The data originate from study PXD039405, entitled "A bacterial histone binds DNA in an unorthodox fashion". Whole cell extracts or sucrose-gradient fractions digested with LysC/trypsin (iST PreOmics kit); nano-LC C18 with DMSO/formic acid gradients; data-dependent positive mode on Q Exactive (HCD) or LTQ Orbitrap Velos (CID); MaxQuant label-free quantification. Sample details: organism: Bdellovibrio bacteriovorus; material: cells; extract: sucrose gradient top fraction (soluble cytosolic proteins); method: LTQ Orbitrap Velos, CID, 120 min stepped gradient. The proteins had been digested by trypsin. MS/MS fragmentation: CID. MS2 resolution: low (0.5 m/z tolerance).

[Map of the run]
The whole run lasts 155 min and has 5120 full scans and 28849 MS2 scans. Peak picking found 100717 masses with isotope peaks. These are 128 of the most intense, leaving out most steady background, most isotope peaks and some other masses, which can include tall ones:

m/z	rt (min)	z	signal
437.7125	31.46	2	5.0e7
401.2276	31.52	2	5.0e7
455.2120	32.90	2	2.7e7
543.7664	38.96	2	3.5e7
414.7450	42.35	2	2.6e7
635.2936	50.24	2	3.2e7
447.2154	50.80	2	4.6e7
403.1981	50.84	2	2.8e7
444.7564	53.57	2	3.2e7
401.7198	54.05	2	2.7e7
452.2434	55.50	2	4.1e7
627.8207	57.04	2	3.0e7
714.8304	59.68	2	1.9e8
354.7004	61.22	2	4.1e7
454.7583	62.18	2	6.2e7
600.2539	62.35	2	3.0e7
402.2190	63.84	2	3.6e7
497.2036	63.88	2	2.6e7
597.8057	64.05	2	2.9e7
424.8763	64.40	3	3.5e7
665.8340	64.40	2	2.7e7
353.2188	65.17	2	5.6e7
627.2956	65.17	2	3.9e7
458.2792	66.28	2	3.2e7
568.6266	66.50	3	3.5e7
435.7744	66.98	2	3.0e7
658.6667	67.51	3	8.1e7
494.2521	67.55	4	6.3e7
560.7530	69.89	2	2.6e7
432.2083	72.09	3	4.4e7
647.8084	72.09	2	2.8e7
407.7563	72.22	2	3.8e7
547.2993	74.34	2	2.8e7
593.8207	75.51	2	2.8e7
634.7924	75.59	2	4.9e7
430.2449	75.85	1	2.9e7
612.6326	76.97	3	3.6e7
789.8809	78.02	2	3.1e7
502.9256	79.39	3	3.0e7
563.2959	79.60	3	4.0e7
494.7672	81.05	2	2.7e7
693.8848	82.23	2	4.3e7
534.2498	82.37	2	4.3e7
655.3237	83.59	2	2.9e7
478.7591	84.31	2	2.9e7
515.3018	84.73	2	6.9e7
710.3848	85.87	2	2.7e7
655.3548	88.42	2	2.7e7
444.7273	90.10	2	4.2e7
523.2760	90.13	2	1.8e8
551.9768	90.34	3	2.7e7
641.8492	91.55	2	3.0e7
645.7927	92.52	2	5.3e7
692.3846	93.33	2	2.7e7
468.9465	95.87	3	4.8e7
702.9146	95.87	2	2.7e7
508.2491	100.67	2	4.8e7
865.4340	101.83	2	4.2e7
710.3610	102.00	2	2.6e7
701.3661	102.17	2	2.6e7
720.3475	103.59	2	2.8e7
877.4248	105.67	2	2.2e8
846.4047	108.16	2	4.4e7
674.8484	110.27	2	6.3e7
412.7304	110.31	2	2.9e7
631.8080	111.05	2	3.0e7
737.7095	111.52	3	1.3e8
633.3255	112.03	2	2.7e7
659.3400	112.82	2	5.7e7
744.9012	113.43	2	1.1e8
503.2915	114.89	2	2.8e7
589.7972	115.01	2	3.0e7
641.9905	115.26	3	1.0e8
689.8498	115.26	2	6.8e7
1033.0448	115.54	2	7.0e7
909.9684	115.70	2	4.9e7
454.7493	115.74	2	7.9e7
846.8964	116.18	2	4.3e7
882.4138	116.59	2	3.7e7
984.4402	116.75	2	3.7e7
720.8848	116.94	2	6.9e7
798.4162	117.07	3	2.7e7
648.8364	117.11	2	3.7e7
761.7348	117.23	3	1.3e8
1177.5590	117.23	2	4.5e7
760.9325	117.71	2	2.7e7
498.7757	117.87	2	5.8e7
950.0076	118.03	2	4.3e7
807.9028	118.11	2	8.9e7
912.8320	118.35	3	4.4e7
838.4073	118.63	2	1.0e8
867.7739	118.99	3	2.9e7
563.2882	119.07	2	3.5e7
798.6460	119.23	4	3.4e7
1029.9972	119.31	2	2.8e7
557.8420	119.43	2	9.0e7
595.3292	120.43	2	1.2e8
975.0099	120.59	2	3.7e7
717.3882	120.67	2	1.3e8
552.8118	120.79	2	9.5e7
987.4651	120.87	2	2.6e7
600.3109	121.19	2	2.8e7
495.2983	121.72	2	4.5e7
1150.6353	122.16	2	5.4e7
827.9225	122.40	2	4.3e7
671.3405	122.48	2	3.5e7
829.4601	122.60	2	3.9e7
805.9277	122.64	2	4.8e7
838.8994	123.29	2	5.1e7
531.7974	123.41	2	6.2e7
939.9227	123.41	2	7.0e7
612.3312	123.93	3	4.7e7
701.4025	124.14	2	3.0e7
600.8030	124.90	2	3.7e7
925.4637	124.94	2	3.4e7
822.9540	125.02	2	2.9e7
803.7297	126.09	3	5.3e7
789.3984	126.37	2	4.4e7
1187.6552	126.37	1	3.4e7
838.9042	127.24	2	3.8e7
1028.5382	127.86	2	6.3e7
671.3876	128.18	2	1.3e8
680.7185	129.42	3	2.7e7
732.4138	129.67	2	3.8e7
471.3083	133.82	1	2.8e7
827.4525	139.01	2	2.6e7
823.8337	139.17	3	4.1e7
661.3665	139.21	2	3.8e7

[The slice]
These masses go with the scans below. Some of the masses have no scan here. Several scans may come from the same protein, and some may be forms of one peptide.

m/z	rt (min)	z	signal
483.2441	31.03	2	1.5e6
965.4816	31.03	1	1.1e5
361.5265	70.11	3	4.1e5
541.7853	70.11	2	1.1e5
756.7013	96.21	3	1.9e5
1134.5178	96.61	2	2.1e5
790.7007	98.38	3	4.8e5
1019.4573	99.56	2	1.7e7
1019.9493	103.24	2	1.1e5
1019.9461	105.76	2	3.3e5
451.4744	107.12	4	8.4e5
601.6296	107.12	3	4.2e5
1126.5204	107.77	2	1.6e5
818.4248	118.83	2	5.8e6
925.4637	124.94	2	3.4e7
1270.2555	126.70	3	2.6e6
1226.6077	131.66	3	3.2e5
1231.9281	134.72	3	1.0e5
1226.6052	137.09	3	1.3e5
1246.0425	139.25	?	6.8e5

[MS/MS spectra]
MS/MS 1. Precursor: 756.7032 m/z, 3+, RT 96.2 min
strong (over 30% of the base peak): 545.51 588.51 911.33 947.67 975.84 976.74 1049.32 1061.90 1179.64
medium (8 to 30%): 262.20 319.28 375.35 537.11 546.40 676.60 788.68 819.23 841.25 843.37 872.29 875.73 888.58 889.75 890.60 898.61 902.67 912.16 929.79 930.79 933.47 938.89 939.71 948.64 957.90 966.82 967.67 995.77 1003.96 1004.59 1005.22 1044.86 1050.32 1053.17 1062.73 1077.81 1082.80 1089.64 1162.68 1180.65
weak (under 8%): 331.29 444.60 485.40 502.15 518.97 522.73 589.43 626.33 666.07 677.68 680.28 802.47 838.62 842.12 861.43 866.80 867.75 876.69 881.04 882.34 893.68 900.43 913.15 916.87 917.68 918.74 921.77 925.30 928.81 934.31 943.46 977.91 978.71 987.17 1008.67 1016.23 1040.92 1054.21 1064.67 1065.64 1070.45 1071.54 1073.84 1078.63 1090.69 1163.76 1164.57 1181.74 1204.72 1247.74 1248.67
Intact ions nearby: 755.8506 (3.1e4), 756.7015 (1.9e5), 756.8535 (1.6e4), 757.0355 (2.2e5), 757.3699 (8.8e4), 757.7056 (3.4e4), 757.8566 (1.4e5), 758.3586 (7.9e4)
Interpreted peaks: {"y2+": 262.20, "y3+": 375.35, "y5+": 588.51, "y7+": 888.58, "y9+": 1089.64, "y9++": 545.51, "y10+": 1204.72, "y11++": 676.60, "y13++": 819.23, "y14++": 875.73, "y15++": 911.33, "y16++": 975.84, "y17++": 1049.32, "y18++": 1077.81, "b3+": 319.28, "b7+": 788.68, "b8+": 917.68, "b9+": 1064.67, "b10+": 1179.64, "b14++": 841.25, "b16++": 947.67, "b17++": 1003.96, "b18++": 1061.90, "y5+ M+1": 589.43, "b8+ M+1": 918.74, "y9+ M+1": 1090.69, "b10+ M+1": 1180.65}
Proposed sequence: NGFEALREFDSNK[Carbamidomethyl]DNVIDK (favoured); else NGFEALREFDSNKD[Carbamidomethyl]NVIDK (outside chance)
Too few site-determining ions to place the modification firmly.

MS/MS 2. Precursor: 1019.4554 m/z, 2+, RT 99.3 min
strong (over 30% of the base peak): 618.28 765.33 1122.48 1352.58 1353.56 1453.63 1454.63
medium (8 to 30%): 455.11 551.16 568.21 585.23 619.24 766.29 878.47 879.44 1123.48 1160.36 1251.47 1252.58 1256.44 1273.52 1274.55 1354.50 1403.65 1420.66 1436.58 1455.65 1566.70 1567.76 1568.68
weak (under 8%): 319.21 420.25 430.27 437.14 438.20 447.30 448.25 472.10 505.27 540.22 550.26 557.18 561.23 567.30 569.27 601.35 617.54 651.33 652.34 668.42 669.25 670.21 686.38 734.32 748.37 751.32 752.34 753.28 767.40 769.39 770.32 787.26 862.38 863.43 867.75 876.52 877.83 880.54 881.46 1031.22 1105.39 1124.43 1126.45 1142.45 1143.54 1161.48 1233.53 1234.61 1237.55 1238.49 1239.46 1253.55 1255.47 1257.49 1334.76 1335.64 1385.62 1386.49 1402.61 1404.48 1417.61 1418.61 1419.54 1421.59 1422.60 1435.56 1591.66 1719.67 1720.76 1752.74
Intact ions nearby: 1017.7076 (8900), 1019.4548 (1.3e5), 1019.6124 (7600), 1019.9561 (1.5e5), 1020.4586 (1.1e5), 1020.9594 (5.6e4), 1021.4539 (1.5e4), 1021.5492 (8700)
Interpreted peaks: {"y3+": 319.21, "y4+": 447.30, "y5+": 561.23, "y6+": 618.28, "y7+": 765.33, "y8+": 878.47, "y10+": 1122.48, "y11+": 1251.47, "y12+": 1352.58, "y13+": 1453.63, "y14+": 1566.70, "y16++": 876.52, "b5+": 472.10, "b6+": 585.23, "b7+": 686.38, "b8+": 787.26, "b11+": 1160.36, "b12+": 1273.52, "b13+": 1420.66, "b15+": 1591.66, "b16+": 1719.67, "y4-NH3+": 430.27, "y7-NH3+": 748.37, "y10-NH3+": 1105.39, "y11-H2O+": 1233.53, "y12-NH3+": 1335.64, "y13-H2O+": 1435.56, "y13-NH3+": 1436.58, "b5-NH3+": 455.11, "b6-H2O+": 567.30, "b6-NH3+": 568.21, "b7-NH3+": 669.25, "b8-H2O+": 769.39, "b8-NH3+": 770.32, "b11-H2O+": 1142.45, "b12-H2O+": 1255.47, "b12-NH3+": 1256.44, "b13-H2O+": 1402.61, "b13-NH3+": 1403.65, "a6+": 557.18, "b6-NH3+ M+1": 569.27, "y6+ M+1": 619.24, "y7+ M+1": 766.29, "y8+ M+1": 879.44, "y10+ M+1": 1123.48, "b11+ M+1": 1161.48, "y11-H2O+ M+1": 1234.61, "y11+ M+1": 1252.58, "b12-NH3+ M+1": 1257.49, "b12+ M+1": 1274.55, "y12+ M+1": 1353.56, "b13-NH3+ M+1": 1404.48, "b13+ M+1": 1421.59, "y13+ M+1": 1454.63, "y14+ M+1": 1567.76, "b16+ M+1": 1720.76}
Proposed sequence: NGDGQITTEDELFGNQGDK (secure)

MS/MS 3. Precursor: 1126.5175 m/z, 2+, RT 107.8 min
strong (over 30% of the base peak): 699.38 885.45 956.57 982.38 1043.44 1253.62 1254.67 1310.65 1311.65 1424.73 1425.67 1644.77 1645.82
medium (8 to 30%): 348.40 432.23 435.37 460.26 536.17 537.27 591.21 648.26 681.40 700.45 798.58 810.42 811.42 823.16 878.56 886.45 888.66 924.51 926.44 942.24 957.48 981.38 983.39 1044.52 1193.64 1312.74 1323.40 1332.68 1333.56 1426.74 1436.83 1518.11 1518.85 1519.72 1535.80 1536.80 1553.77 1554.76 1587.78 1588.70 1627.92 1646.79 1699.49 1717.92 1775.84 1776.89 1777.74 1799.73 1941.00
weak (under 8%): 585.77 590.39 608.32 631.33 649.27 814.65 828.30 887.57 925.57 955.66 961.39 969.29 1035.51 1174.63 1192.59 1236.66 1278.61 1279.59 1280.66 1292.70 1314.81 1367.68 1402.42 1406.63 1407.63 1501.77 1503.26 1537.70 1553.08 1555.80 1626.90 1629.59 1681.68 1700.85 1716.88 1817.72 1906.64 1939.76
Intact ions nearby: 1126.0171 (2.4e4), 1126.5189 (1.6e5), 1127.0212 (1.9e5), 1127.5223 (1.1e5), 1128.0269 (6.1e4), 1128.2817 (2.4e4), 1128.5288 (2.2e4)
Interpreted peaks: {"y3+": 348.40, "y4+": 435.37, "y5+": 536.17, "y6+": 699.38, "y7+": 798.58, "y8+": 885.45, "y9+": 956.57, "y10+": 1043.44, "y12+": 1253.62, "y13+": 1310.65, "y14+": 1424.73, "y15+": 1587.78, "y16+": 1644.77, "y16++": 823.16, "y17+": 1775.84, "y17++": 888.66, "b6+": 608.32, "b8+": 828.30, "b14+": 1367.68, "b16+": 1553.77, "b17+": 1716.88, "b18+": 1817.72, "y6-H2O+": 681.40, "y12-NH3+": 1236.66, "y13-H2O+": 1292.70, "y14-H2O+": 1406.63, "y16-H2O+": 1626.90, "b5-NH3+": 460.26, "b6-H2O+": 590.39, "b6-NH3+": 591.21, "b7-NH3+": 648.26, "b8-H2O+": 810.42, "b8-NH3+": 811.42, "b9-H2O+": 924.51, "b10-H2O+": 981.38, "b10-NH3+": 982.38, "b12-NH3+": 1192.59, "b13-H2O+": 1278.61, "b13-NH3+": 1279.59, "b16-H2O+": 1535.80, "b18-H2O+": 1799.73, "y5+ M+1": 537.27, "b7-NH3+ M+1": 649.27, "y6+ M+1": 700.45, "y8+ M+1": 886.45, "b9-H2O+ M+1": 925.57, "y9+ M+1": 957.48, "b10-NH3+ M+1": 983.39, "y10+ M+1": 1044.52, "y12+ M+1": 1254.67, "b13-NH3+ M+1": 1280.66, "y13+ M+1": 1311.65, "y14+ M+1": 1425.67, "b16+ M+1": 1554.76, "y15+ M+1": 1588.70, "y16+ M+1": 1645.82, "y17+ M+1": 1776.89}
Proposed sequence: QGGAYMGYNGPLSASVYTSNSK (secure)

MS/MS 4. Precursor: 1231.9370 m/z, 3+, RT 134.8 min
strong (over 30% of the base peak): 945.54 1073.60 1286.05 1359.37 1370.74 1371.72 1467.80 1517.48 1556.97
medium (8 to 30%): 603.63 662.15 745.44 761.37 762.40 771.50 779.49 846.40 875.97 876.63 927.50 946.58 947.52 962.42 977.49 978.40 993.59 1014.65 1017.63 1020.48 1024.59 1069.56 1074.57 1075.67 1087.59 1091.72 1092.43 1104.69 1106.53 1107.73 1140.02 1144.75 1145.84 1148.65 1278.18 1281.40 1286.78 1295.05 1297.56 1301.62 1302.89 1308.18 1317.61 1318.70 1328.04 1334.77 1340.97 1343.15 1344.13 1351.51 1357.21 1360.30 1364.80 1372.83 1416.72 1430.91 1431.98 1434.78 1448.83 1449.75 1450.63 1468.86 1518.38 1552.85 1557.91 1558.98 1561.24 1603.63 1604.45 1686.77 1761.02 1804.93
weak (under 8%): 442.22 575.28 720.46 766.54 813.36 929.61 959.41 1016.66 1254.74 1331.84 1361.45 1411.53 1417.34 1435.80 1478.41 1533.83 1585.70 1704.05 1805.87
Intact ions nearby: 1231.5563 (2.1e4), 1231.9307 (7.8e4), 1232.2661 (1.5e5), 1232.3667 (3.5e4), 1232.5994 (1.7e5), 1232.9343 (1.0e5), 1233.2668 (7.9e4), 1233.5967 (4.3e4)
Interpreted peaks: {"y6+": 720.46, "y9+": 945.54, "y10+": 1016.66, "y11+": 1073.60, "y12+": 1144.75, "y14+": 1370.74, "y15+": 1556.97, "y17+": 1804.93, "y19++": 1024.59, "y24++": 1286.05, "y25++": 1359.37, "y26++": 1416.72, "b7+": 761.37, "b9+": 977.49, "b12+": 1334.77, "b13+": 1448.83, "b19++": 1069.56, "b29++": 1561.24, "y4-H2O+": 442.22, "b9-H2O+": 959.41, "b10-H2O+": 1106.53, "b16-NH3+ or y16-NH3+": 1686.77, "y9+ M+1": 946.58, "b9+ M+1": 978.40, "y11+ M+1": 1074.57, "y14+ M+1": 1371.72, "b13+ M+1": 1449.75, "y15+ M+1": 1557.91, "y17+ M+1": 1805.87}
Proposed sequence: MPNFTAVTDFPLNPTGK[Carboxymethyl]TM[Oxidation]WPEAGAPGAFIAVDR (favoured)

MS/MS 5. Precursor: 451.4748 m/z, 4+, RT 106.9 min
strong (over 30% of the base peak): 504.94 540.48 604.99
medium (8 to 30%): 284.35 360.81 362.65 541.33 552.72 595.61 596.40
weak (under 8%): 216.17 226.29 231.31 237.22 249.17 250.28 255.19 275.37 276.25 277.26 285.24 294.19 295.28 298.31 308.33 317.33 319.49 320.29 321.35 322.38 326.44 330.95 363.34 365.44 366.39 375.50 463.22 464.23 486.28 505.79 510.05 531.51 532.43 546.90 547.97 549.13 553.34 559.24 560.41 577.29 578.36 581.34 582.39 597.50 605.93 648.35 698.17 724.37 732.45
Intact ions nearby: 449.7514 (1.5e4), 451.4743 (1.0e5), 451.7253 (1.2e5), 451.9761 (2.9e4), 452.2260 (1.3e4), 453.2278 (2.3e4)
Interpreted peaks: {"y4+": 463.22, "y8++": 504.94, "y9++": 540.48, "y9+++": 360.81, "y10++": 604.99, "y14+++": 552.72, "b5++": 298.31, "b6+": 724.37, "b6++": 362.65, "b5-H2O+": 577.29, "y4+ M+1": 464.23, "b5-H2O+ M+1": 578.36}
Proposed sequence: FKN[Deamidated]GFEALREFDSNK (probable)

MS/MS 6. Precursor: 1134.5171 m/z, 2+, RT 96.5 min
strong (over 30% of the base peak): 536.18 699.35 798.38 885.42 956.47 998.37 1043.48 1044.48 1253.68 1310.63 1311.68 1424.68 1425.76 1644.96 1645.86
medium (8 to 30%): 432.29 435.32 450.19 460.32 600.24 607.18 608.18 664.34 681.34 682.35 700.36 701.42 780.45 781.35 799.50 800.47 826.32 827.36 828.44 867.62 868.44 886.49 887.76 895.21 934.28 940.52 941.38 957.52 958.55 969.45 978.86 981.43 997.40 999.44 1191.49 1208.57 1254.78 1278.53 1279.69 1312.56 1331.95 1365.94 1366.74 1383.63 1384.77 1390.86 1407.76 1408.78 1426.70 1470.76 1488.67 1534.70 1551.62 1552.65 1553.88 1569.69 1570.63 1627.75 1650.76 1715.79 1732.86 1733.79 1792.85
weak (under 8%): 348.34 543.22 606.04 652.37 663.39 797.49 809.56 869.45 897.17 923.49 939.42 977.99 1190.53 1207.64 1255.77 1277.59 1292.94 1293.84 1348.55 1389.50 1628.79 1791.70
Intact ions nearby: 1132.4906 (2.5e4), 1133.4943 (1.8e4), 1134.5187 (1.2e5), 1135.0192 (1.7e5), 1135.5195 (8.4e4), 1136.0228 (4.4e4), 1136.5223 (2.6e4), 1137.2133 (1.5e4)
Relative to scan 3, this peptide measures about 16.00 Da heavier. The peaks in common include that scan's y7+, y8+, y9+, y10+, y12+, y13+, y14+ and y16+. Shifted by that mass: scan 3's b14+ to 1383.63, b16+ to 1569.69, b17+ to 1732.86, y17+ to 1791.70.
Interpreted peaks: {"y3+": 348.34, "y4+": 435.32, "y5+": 536.18, "y6+": 699.35, "y7+": 798.38, "y8+": 885.42, "y9+": 956.47, "y10+": 1043.48, "y12+": 1253.68, "y13+": 1310.63, "y14+": 1424.68, "y16+": 1644.96, "y17+": 1791.70, "y18++": 977.99, "b14+": 1383.63, "b15+": 1470.76, "b16+": 1569.69, "b17+": 1732.86, "y9-NH3+": 939.42, "y16-NH3+": 1627.75, "b6-NH3+": 607.18, "b7-H2O+": 663.39, "b8-H2O+": 826.32, "b8-NH3+": 827.36, "b10-H2O+": 997.40, "b10-NH3+": 998.37, "b12-H2O+": 1207.64, "b12-NH3+": 1208.57, "b16-H2O+": 1551.62, "b17-NH3+": 1715.79, "b7+ or y6-H2O+": 681.34, "b6-NH3+ M+1": 608.18, "y6+ M+1": 700.36, "b8-NH3+ M+1": 828.44, "y8+ M+1": 886.49, "y9+ M+1": 957.52, "b10-NH3+ M+1": 999.44, "y10+ M+1": 1044.48, "y12+ M+1": 1254.78, "y13+ M+1": 1311.68, "b14+ M+1": 1384.77, "y14+ M+1": 1425.76, "y16-NH3+ M+1": 1628.79, "y16+ M+1": 1645.86, "b17+ M+1": 1733.79}
Proposed sequence: QGGAYM[Oxidation]GYNGPLSASVYTSNSK (secure)

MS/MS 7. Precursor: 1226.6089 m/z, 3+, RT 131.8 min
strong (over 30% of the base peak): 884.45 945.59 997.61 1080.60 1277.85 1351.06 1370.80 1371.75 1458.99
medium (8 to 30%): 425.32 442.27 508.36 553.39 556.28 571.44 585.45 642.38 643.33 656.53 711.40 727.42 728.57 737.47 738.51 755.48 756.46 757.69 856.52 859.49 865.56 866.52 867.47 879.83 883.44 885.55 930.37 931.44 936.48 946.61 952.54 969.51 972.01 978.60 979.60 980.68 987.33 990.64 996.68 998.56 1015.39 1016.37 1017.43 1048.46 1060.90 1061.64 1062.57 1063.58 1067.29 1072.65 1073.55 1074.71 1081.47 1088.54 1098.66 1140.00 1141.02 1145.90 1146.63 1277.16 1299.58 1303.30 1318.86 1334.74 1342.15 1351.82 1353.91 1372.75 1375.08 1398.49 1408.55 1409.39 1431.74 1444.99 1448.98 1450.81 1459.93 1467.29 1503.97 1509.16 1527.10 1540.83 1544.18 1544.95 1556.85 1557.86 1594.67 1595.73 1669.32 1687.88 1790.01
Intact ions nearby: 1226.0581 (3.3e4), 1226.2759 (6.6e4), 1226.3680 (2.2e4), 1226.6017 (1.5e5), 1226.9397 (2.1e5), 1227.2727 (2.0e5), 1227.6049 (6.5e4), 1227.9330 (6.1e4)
Interpreted peaks: {"y9+": 945.59, "y11+": 1073.55, "y14+": 1370.80, "y15+": 1556.85, "y16+": 1687.88, "y20++": 1067.29, "y24++": 1277.85, "y25++": 1351.06, "y27++": 1458.99, "y28++": 1509.16, "b12+": 1334.74, "b19++": 1061.64, "b23++": 1303.30, "y4-H2O+": 442.27, "b13-NH3+": 1431.74, "y29++ or b29-H2O++": 1544.18, "y9+ M+1": 946.61, "y14+ M+1": 1371.75, "y15+ M+1": 1557.86}
Proposed sequence: MPNFTAVTDFPLNPTGK[Carboxymethyl]TMWPEAGAPGAFIAVDR (outside chance)

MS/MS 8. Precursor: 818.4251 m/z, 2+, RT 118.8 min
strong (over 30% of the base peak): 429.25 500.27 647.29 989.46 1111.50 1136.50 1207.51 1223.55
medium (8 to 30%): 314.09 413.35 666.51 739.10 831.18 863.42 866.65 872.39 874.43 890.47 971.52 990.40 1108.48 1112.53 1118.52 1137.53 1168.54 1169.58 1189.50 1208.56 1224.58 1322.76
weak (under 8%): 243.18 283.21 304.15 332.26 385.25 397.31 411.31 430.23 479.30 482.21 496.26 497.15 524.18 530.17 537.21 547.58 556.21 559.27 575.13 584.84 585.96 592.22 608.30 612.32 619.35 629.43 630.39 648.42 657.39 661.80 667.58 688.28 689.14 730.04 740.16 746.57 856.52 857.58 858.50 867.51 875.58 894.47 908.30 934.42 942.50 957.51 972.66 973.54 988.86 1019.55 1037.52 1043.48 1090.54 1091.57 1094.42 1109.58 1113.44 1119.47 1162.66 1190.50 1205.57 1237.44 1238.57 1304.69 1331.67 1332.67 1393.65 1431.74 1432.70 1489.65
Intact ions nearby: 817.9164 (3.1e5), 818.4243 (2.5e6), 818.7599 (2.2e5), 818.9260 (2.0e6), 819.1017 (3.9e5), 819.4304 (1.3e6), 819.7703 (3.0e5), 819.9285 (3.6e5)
Interpreted peaks: {"y3+": 332.26, "y4+": 429.25, "y8+": 874.43, "y9+": 989.46, "y10+": 1136.50, "y11+": 1223.55, "y12+": 1322.76, "y12++": 661.80, "y13+": 1393.65, "b2+": 243.18, "b3+": 314.09, "b4+": 413.35, "b8+": 890.47, "b11+": 1207.51, "b14+": 1489.65, "y11-H2O+": 1205.57, "b8-H2O+": 872.39, "b11-H2O+": 1189.50, "a4+": 385.25, "a6+": 619.35, "a10+": 1108.48, "y5+ or b5+": 500.27, "y6+ or b6+": 647.29, "b9-H2O+ or y9-H2O+": 971.52, "b10-H2O+ or y10-H2O+": 1118.52, "y4+ M+1": 430.23, "y8+ M+1": 875.58, "y9+ M+1": 990.40, "y10+ M+1": 1137.53, "b11+ M+1": 1208.56, "y11+ M+1": 1224.58}
Proposed sequence: LEAVSFDQVFAPGQK (secure)

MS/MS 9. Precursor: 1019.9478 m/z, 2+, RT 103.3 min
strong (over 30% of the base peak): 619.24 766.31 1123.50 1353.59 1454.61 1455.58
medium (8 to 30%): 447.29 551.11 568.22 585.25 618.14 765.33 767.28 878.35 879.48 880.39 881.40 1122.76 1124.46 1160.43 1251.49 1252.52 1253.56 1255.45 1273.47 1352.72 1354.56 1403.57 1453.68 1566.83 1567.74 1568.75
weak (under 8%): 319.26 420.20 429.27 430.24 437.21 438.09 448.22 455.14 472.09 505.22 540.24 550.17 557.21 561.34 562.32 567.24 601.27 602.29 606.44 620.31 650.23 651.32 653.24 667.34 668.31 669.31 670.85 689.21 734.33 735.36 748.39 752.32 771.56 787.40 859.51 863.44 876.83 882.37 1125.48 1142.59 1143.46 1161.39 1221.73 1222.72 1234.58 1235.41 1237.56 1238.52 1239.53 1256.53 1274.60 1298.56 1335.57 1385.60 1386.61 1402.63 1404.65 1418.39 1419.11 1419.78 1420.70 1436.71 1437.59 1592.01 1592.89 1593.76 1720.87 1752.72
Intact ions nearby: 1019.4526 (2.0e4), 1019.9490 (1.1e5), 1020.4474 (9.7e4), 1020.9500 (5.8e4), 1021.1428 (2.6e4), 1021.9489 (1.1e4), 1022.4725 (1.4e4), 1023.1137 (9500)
Compared with scan 2, this peptide measures about 0.98 Da heavier. Recurring here: scan 2's b5+, b6+, b8+, b11+, b12+, b13+, y3+ and y4+.
Interpreted peaks: {"y3+": 319.26, "y4+": 447.29, "y6+": 619.24, "y7+": 766.31, "y8+": 879.48, "y10+": 1123.50, "y11+": 1252.52, "y12+": 1353.59, "y13+": 1454.61, "y14+": 1567.74, "y16+": 1752.72, "b5+": 472.09, "b6+": 585.25, "b8+": 787.40, "b11+": 1160.43, "b12+": 1273.47, "b13+": 1420.70, "y4-H2O+": 429.27, "y4-NH3+": 430.24, "y6-H2O+": 601.27, "y6-NH3+": 602.29, "y7-H2O+": 748.39, "y11-H2O+": 1234.58, "y12-H2O+": 1335.57, "b5-NH3+": 455.14, "b6-H2O+": 567.24, "b6-NH3+": 568.22, "b7-NH3+": 669.31, "b12-H2O+": 1255.45, "b13-H2O+": 1402.63, "b13-NH3+": 1403.57, "a6+": 557.21, "y4+ M+1": 448.22, "y6+ M+1": 620.31, "y7+ M+1": 767.28, "y8+ M+1": 880.39, "y10+ M+1": 1124.46, "b11+ M+1": 1161.39, "y11+ M+1": 1253.56, "b12+ M+1": 1274.60, "y12+ M+1": 1354.56, "b13-NH3+ M+1": 1404.65, "y13+ M+1": 1455.58, "y14+ M+1": 1568.75}
Proposed sequence: NGDGQITTEDELFGN[Deamidated]QGDK (probable); else NGDGQITTEDELFGNQ[Deamidated]GDK (outside chance)
Too few site-determining ions to place the modification firmly.

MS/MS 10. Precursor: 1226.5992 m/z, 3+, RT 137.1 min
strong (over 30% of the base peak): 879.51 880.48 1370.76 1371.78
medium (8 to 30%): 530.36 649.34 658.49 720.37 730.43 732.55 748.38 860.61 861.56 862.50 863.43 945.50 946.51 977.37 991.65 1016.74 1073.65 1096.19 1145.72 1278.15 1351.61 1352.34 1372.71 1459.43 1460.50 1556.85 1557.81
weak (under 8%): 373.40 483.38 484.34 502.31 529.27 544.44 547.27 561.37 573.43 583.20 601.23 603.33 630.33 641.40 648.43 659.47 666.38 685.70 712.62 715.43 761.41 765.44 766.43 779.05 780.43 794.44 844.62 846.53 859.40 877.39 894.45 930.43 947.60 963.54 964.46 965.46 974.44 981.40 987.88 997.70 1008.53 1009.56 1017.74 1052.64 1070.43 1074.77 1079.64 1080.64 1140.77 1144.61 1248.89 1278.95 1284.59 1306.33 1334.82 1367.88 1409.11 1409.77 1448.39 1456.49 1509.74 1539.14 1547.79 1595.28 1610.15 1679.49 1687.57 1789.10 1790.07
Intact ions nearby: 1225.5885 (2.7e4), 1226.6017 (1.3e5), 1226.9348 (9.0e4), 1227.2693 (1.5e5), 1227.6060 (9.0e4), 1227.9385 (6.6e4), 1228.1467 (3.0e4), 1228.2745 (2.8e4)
Interpreted peaks: {"y5+": 573.43, "y6+": 720.37, "y11+": 1073.65, "y12+": 1144.61, "y14+": 1370.76, "y15+": 1556.85, "y25++": 1351.61, "y27++": 1459.43, "b7+": 761.41, "b8+": 862.50, "b9+": 977.37, "b12+": 1334.82, "b20-H2O++": 1145.72, "y9+ or b17++": 945.50, "y19++ or y10+": 1016.74, "b8+ M+1": 863.43, "y11+ M+1": 1074.77, "y14+ M+1": 1371.78, "y15+ M+1": 1557.81}
Proposed sequence: MPNFTAVTDFPLNPTGK[Carboxymethyl]TMWPEAGAPGAFIAVDR (favoured)

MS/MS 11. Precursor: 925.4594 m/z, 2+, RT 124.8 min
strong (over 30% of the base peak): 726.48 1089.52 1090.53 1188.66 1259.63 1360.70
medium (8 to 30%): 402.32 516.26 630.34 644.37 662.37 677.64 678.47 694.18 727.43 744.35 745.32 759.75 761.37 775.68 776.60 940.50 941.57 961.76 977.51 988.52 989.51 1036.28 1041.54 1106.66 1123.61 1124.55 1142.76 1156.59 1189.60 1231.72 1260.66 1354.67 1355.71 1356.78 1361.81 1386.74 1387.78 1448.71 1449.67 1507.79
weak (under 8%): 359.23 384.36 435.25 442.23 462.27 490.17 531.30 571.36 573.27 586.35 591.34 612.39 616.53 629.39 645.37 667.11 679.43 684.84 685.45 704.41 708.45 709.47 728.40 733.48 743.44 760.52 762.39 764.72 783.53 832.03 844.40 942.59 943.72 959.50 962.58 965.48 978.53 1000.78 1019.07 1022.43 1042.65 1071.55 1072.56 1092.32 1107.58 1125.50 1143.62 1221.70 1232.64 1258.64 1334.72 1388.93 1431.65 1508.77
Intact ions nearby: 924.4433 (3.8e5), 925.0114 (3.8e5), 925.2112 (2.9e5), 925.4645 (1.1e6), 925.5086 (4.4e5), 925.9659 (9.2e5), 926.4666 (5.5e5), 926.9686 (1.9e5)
Interpreted peaks: {"y4+": 402.32, "y5+": 516.26, "y6+": 629.39, "y7+": 726.48, "y9+": 988.52, "y10+": 1089.52, "y11+": 1188.66, "y12+": 1259.63, "y12++": 630.34, "y13+": 1360.70, "y14+": 1507.79, "b4+": 490.17, "b5+": 591.34, "b6+": 662.37, "b7+": 761.37, "b9+": 977.51, "b10+": 1124.55, "b11+": 1221.70, "b12+": 1334.72, "b13+": 1448.71, "y6-NH3+": 612.39, "y7-H2O+": 708.45, "y10-H2O+": 1071.55, "b5-H2O+": 573.27, "b6-H2O+": 644.37, "b7-H2O+": 743.44, "b7-NH3+": 744.35, "b8-H2O+": 844.40, "b9-H2O+": 959.50, "b13-NH3+": 1431.65, "a4+": 462.27, "a7+": 733.48, "y7+ M+1": 727.43, "b7+ M+1": 762.39, "b9+ M+1": 978.53, "y9+ M+1": 989.51, "y10+ M+1": 1090.53, "b10+ M+1": 1125.50, "y11+ M+1": 1189.60, "y12+ M+1": 1260.66, "y13+ M+1": 1361.81, "b13+ M+1": 1449.67, "y14+ M+1": 1508.77}
Proposed sequence: MPNFTAVTDFPLNPTGK (secure)

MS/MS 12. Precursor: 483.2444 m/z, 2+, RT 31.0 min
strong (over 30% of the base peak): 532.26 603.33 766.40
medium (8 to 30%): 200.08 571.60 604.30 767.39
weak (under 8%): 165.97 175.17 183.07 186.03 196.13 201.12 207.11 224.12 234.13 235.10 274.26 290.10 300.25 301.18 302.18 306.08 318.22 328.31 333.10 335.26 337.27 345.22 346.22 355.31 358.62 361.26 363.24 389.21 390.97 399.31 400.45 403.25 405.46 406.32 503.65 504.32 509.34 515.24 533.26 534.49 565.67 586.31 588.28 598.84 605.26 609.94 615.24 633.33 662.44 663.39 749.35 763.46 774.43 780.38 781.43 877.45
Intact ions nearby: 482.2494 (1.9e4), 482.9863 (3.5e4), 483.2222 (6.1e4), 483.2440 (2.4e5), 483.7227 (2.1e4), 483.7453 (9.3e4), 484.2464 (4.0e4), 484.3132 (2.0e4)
Interpreted peaks: {"y1+": 175.17, "y2+": 274.26, "y3+": 361.26, "y5+": 532.26, "y6+": 603.33, "y7+": 766.40, "b2+": 200.08, "y7-NH3+": 749.35, "b2-NH3+": 183.07, "b3-NH3+": 346.22, "a4+": 406.32, "a8+": 763.46, "y5+ M+1": 533.26, "y6+ M+1": 604.30, "y7+ M+1": 767.39}
Proposed sequence: AQYAGNSVR (secure)

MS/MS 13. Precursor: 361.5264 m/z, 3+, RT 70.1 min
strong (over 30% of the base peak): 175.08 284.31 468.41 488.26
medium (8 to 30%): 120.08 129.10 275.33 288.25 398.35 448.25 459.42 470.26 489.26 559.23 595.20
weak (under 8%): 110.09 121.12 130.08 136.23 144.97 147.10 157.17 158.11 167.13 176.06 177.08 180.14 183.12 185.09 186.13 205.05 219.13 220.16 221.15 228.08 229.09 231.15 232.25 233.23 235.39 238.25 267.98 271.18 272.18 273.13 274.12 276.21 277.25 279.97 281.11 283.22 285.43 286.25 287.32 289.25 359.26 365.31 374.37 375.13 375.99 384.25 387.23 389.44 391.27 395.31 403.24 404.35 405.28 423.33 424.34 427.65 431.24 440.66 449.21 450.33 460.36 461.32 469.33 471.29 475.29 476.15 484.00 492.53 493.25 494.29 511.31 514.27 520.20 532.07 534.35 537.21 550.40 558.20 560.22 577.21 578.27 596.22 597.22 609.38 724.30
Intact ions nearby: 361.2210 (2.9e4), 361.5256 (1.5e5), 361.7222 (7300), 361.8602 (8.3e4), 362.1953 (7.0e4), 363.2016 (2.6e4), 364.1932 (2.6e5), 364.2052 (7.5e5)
Interpreted peaks: {"y1+": 175.08, "y2+": 288.25, "y4+": 488.26, "y7++": 404.35, "y8++": 468.41, "b3+": 391.27, "b4+": 448.25, "b5+": 595.20, "b6+": 724.30, "b7++": 398.35, "y1-NH3+": 158.11, "y2-NH3+": 271.18, "y4-H2O+": 470.26, "y8-H2O++": 459.42, "imm(F)": 120.08, "y4+ M+1": 489.26, "b5+ M+1": 596.22}
Proposed sequence: FKN[Deamidated]GFEALR (probable)

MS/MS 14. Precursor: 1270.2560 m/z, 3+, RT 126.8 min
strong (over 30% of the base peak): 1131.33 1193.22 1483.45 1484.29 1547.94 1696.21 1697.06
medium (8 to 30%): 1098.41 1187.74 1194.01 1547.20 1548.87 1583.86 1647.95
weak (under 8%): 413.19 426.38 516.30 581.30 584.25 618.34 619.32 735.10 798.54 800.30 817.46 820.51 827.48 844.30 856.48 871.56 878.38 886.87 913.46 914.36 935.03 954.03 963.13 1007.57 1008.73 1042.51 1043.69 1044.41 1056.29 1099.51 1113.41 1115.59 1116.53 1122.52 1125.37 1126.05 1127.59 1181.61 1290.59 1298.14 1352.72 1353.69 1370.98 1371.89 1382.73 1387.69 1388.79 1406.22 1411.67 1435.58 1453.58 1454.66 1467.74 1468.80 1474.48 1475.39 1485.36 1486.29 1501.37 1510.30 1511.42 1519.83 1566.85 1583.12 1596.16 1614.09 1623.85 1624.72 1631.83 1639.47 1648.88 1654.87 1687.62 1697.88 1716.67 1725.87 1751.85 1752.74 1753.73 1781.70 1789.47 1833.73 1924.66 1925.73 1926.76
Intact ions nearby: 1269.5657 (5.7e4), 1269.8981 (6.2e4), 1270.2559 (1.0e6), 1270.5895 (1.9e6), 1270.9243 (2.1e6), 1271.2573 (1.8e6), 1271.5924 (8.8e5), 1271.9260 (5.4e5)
Interpreted peaks: {"y6+": 618.34, "y8+": 878.38, "y9+": 1007.57, "y16+": 1751.85, "y20++": 1098.41, "y25++": 1370.98, "y25+++": 914.36, "y28++": 1483.45, "y30++": 1547.20, "y31++": 1583.12, "y33++": 1696.21, "y33+++": 1131.33, "y34+++": 1193.22, "b8+": 844.30, "b31++": 1624.72, "a9+": 913.46, "y6+ M+1": 619.32, "y9+ M+1": 1008.73, "y16+ M+1": 1752.74}
Proposed sequence: TMWPEAGAPGAFIAVDRN[Deamidated]GDGQITTEDELFGNQGDK (probable)

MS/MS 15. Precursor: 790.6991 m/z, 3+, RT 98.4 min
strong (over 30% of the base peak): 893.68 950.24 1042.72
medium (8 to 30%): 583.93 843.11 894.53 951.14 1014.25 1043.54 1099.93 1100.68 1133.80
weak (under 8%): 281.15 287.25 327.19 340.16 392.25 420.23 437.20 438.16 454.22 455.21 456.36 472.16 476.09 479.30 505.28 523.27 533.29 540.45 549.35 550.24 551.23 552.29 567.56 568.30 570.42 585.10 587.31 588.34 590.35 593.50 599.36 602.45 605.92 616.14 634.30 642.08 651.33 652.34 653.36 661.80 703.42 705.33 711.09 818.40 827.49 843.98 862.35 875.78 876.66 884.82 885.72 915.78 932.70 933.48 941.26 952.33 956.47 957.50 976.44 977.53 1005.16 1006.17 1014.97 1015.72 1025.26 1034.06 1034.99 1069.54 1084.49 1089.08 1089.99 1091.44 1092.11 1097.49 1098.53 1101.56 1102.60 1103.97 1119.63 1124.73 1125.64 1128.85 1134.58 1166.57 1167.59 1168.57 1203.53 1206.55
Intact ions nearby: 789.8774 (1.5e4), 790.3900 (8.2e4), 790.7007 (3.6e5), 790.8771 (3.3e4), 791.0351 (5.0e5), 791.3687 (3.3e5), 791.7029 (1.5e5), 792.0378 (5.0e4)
Compared with scan 2, this peptide measures about 332.18 Da heavier. Moved by the same mass, divided by the ion's charge: scan 2's y3+ to 651.33 (y5+ here), y7+ to 1097.49 (y9+ here), y16++ to 1042.72 (y18++ here).
Interpreted peaks: {"y3+": 479.30, "y5+": 651.33, "y9+": 1097.49, "y10++": 605.92, "y14++": 843.11, "y15++": 893.68, "y17++": 1014.25, "y18++": 1042.72, "y19++": 1099.93, "y8+ or y16++": 950.24, "y9+ M+1": 1098.53}
Proposed sequence: NGDGQITTEDELFGNQGDK[Carbamidomethyl]FK (favoured); else NGDGQITTEDELFGNQGDKFK[Carbamidomethyl] (outside chance)
Too few site-determining ions to place the modification firmly.

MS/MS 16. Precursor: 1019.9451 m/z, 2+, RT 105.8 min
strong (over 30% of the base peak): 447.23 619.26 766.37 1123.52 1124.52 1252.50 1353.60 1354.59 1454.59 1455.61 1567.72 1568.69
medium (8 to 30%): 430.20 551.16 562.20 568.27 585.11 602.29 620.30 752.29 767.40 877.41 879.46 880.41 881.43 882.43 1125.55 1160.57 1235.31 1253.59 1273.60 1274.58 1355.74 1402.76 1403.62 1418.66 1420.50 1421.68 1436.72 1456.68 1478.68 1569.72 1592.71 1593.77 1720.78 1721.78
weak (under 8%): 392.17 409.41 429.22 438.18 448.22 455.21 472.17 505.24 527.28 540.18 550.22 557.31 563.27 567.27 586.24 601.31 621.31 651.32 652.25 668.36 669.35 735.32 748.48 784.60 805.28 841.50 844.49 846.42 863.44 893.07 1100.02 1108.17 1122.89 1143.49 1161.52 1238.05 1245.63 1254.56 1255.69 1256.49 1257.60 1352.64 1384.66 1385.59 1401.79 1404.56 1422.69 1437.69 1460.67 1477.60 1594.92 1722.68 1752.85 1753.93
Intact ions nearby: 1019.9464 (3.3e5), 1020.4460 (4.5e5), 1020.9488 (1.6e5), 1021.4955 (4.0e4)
The same precursor as scan 9, but 3 min later. Shared peaks include that scan's y7+, y8+, y10+, y11+, y12+, y13+, y14+ and y16+.
Interpreted peaks: {"y4+": 447.23, "y5+": 562.20, "y6+": 619.26, "y7+": 766.37, "y8+": 879.46, "y10+": 1123.52, "y11+": 1252.50, "y12+": 1353.60, "y13+": 1454.59, "y14+": 1567.72, "y16+": 1752.85, "b5+": 472.17, "b11+": 1160.57, "b12+": 1273.60, "b13+": 1420.50, "b14+": 1477.60, "b15+": 1592.71, "b16+": 1720.78, "y4-H2O+": 429.22, "y4-NH3+": 430.20, "y6-H2O+": 601.31, "y6-NH3+": 602.29, "y13-H2O+": 1436.72, "b5-NH3+": 455.21, "b6-H2O+": 567.27, "b6-NH3+": 568.27, "b7-H2O+": 668.36, "b7-NH3+": 669.35, "b11-NH3+": 1143.49, "b12-H2O+": 1255.69, "b12-NH3+": 1256.49, "b13-NH3+": 1403.62, "b14-NH3+": 1460.67, "a6+": 557.31, "a12+": 1245.63, "y4+ M+1": 448.22, "y5+ M+1": 563.27, "y6+ M+1": 620.30, "y7+ M+1": 767.40, "y10+ M+1": 1124.52, "b11+ M+1": 1161.52, "y11+ M+1": 1253.59, "b12-NH3+ M+1": 1257.60, "b12+ M+1": 1274.58, "y12+ M+1": 1354.59, "b13-NH3+ M+1": 1404.56, "b13+ M+1": 1421.68, "y13+ M+1": 1455.61, "y14+ M+1": 1568.69, "b15+ M+1": 1593.77, "b16+ M+1": 1721.78, "y16+ M+1": 1753.93}
Proposed sequence: NGDGQITTEDELFGN[Deamidated]QGDK (probable)

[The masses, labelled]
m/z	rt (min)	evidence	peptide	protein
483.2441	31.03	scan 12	AQYAGNSVR	EF-hand domain-containing protein (Q6MJP7)
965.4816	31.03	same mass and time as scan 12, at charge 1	AQYAGNSVR	EF-hand domain-containing protein (Q6MJP7)
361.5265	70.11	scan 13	FKN[Deamidated]GFEALR	EF-hand domain-containing protein (Q6MJP7)
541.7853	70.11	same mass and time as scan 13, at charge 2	FKN[Deamidated]GFEALR	EF-hand domain-containing protein (Q6MJP7)
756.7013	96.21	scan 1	NGFEALREFDSNK[Carbamidomethyl]DNVIDK (uncertain)	EF-hand domain-containing protein (Q6MJP7), if the peptide is right
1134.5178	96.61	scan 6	QGGAYM[Oxidation]GYNGPLSASVYTSNSK	EF-hand domain-containing protein (Q6MJP7)
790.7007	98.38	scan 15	NGDGQITTEDELFGNQGDK[Carbamidomethyl]FK (uncertain)	EF-hand domain-containing protein (Q6MJP7), if the peptide is right
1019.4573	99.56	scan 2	NGDGQITTEDELFGNQGDK	EF-hand domain-containing protein (Q6MJP7)
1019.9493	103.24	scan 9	NGDGQITTEDELFGN[Deamidated]QGDK (site uncertain)	EF-hand domain-containing protein (Q6MJP7)
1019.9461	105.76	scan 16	NGDGQITTEDELFGN[Deamidated]QGDK	EF-hand domain-containing protein (Q6MJP7)
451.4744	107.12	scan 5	FKN[Deamidated]GFEALREFDSNK	EF-hand domain-containing protein (Q6MJP7)
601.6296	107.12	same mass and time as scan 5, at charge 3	FKN[Deamidated]GFEALREFDSNK	EF-hand domain-containing protein (Q6MJP7)
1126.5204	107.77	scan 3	QGGAYMGYNGPLSASVYTSNSK	EF-hand domain-containing protein (Q6MJP7)
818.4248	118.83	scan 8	LEAVSFDQVFAPGQK	EF-hand domain-containing protein (Q6MJP7)
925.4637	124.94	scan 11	MPNFTAVTDFPLNPTGK	EF-hand domain-containing protein (Q6MJP7)
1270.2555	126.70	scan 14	TMWPEAGAPGAFIAVDRN[Deamidated]GDGQITTEDELFGNQGDK	EF-hand domain-containing protein (Q6MJP7)
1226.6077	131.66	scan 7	MPNFTAVTDFPLNPTGK[Carboxymethyl]TMWPEAGAPGAFIAVDR (only a guess)	EF-hand domain-containing protein (Q6MJP7), if the peptide is right
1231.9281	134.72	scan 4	MPNFTAVTDFPLNPTGK[Carboxymethyl]TM[Oxidation]WPEAGAPGAFIAVDR (uncertain)	EF-hand domain-containing protein (Q6MJP7), if the peptide is right
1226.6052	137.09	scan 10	MPNFTAVTDFPLNPTGK[Carboxymethyl]TMWPEAGAPGAFIAVDR (uncertain)	EF-hand domain-containing protein (Q6MJP7), if the peptide is right
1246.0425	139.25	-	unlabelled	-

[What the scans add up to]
- Scans 2, 3, 5, 6, 8, 9, 11, 12, 13, 14 and 16: 8 peptides of EF-hand domain-containing protein (Bd2723, Q6MJP7). These scans cover residues 127-135, 160-196 and 229-296 of its 384 residues. Scans 1, 4, 7, 10 and 15 may belong here too.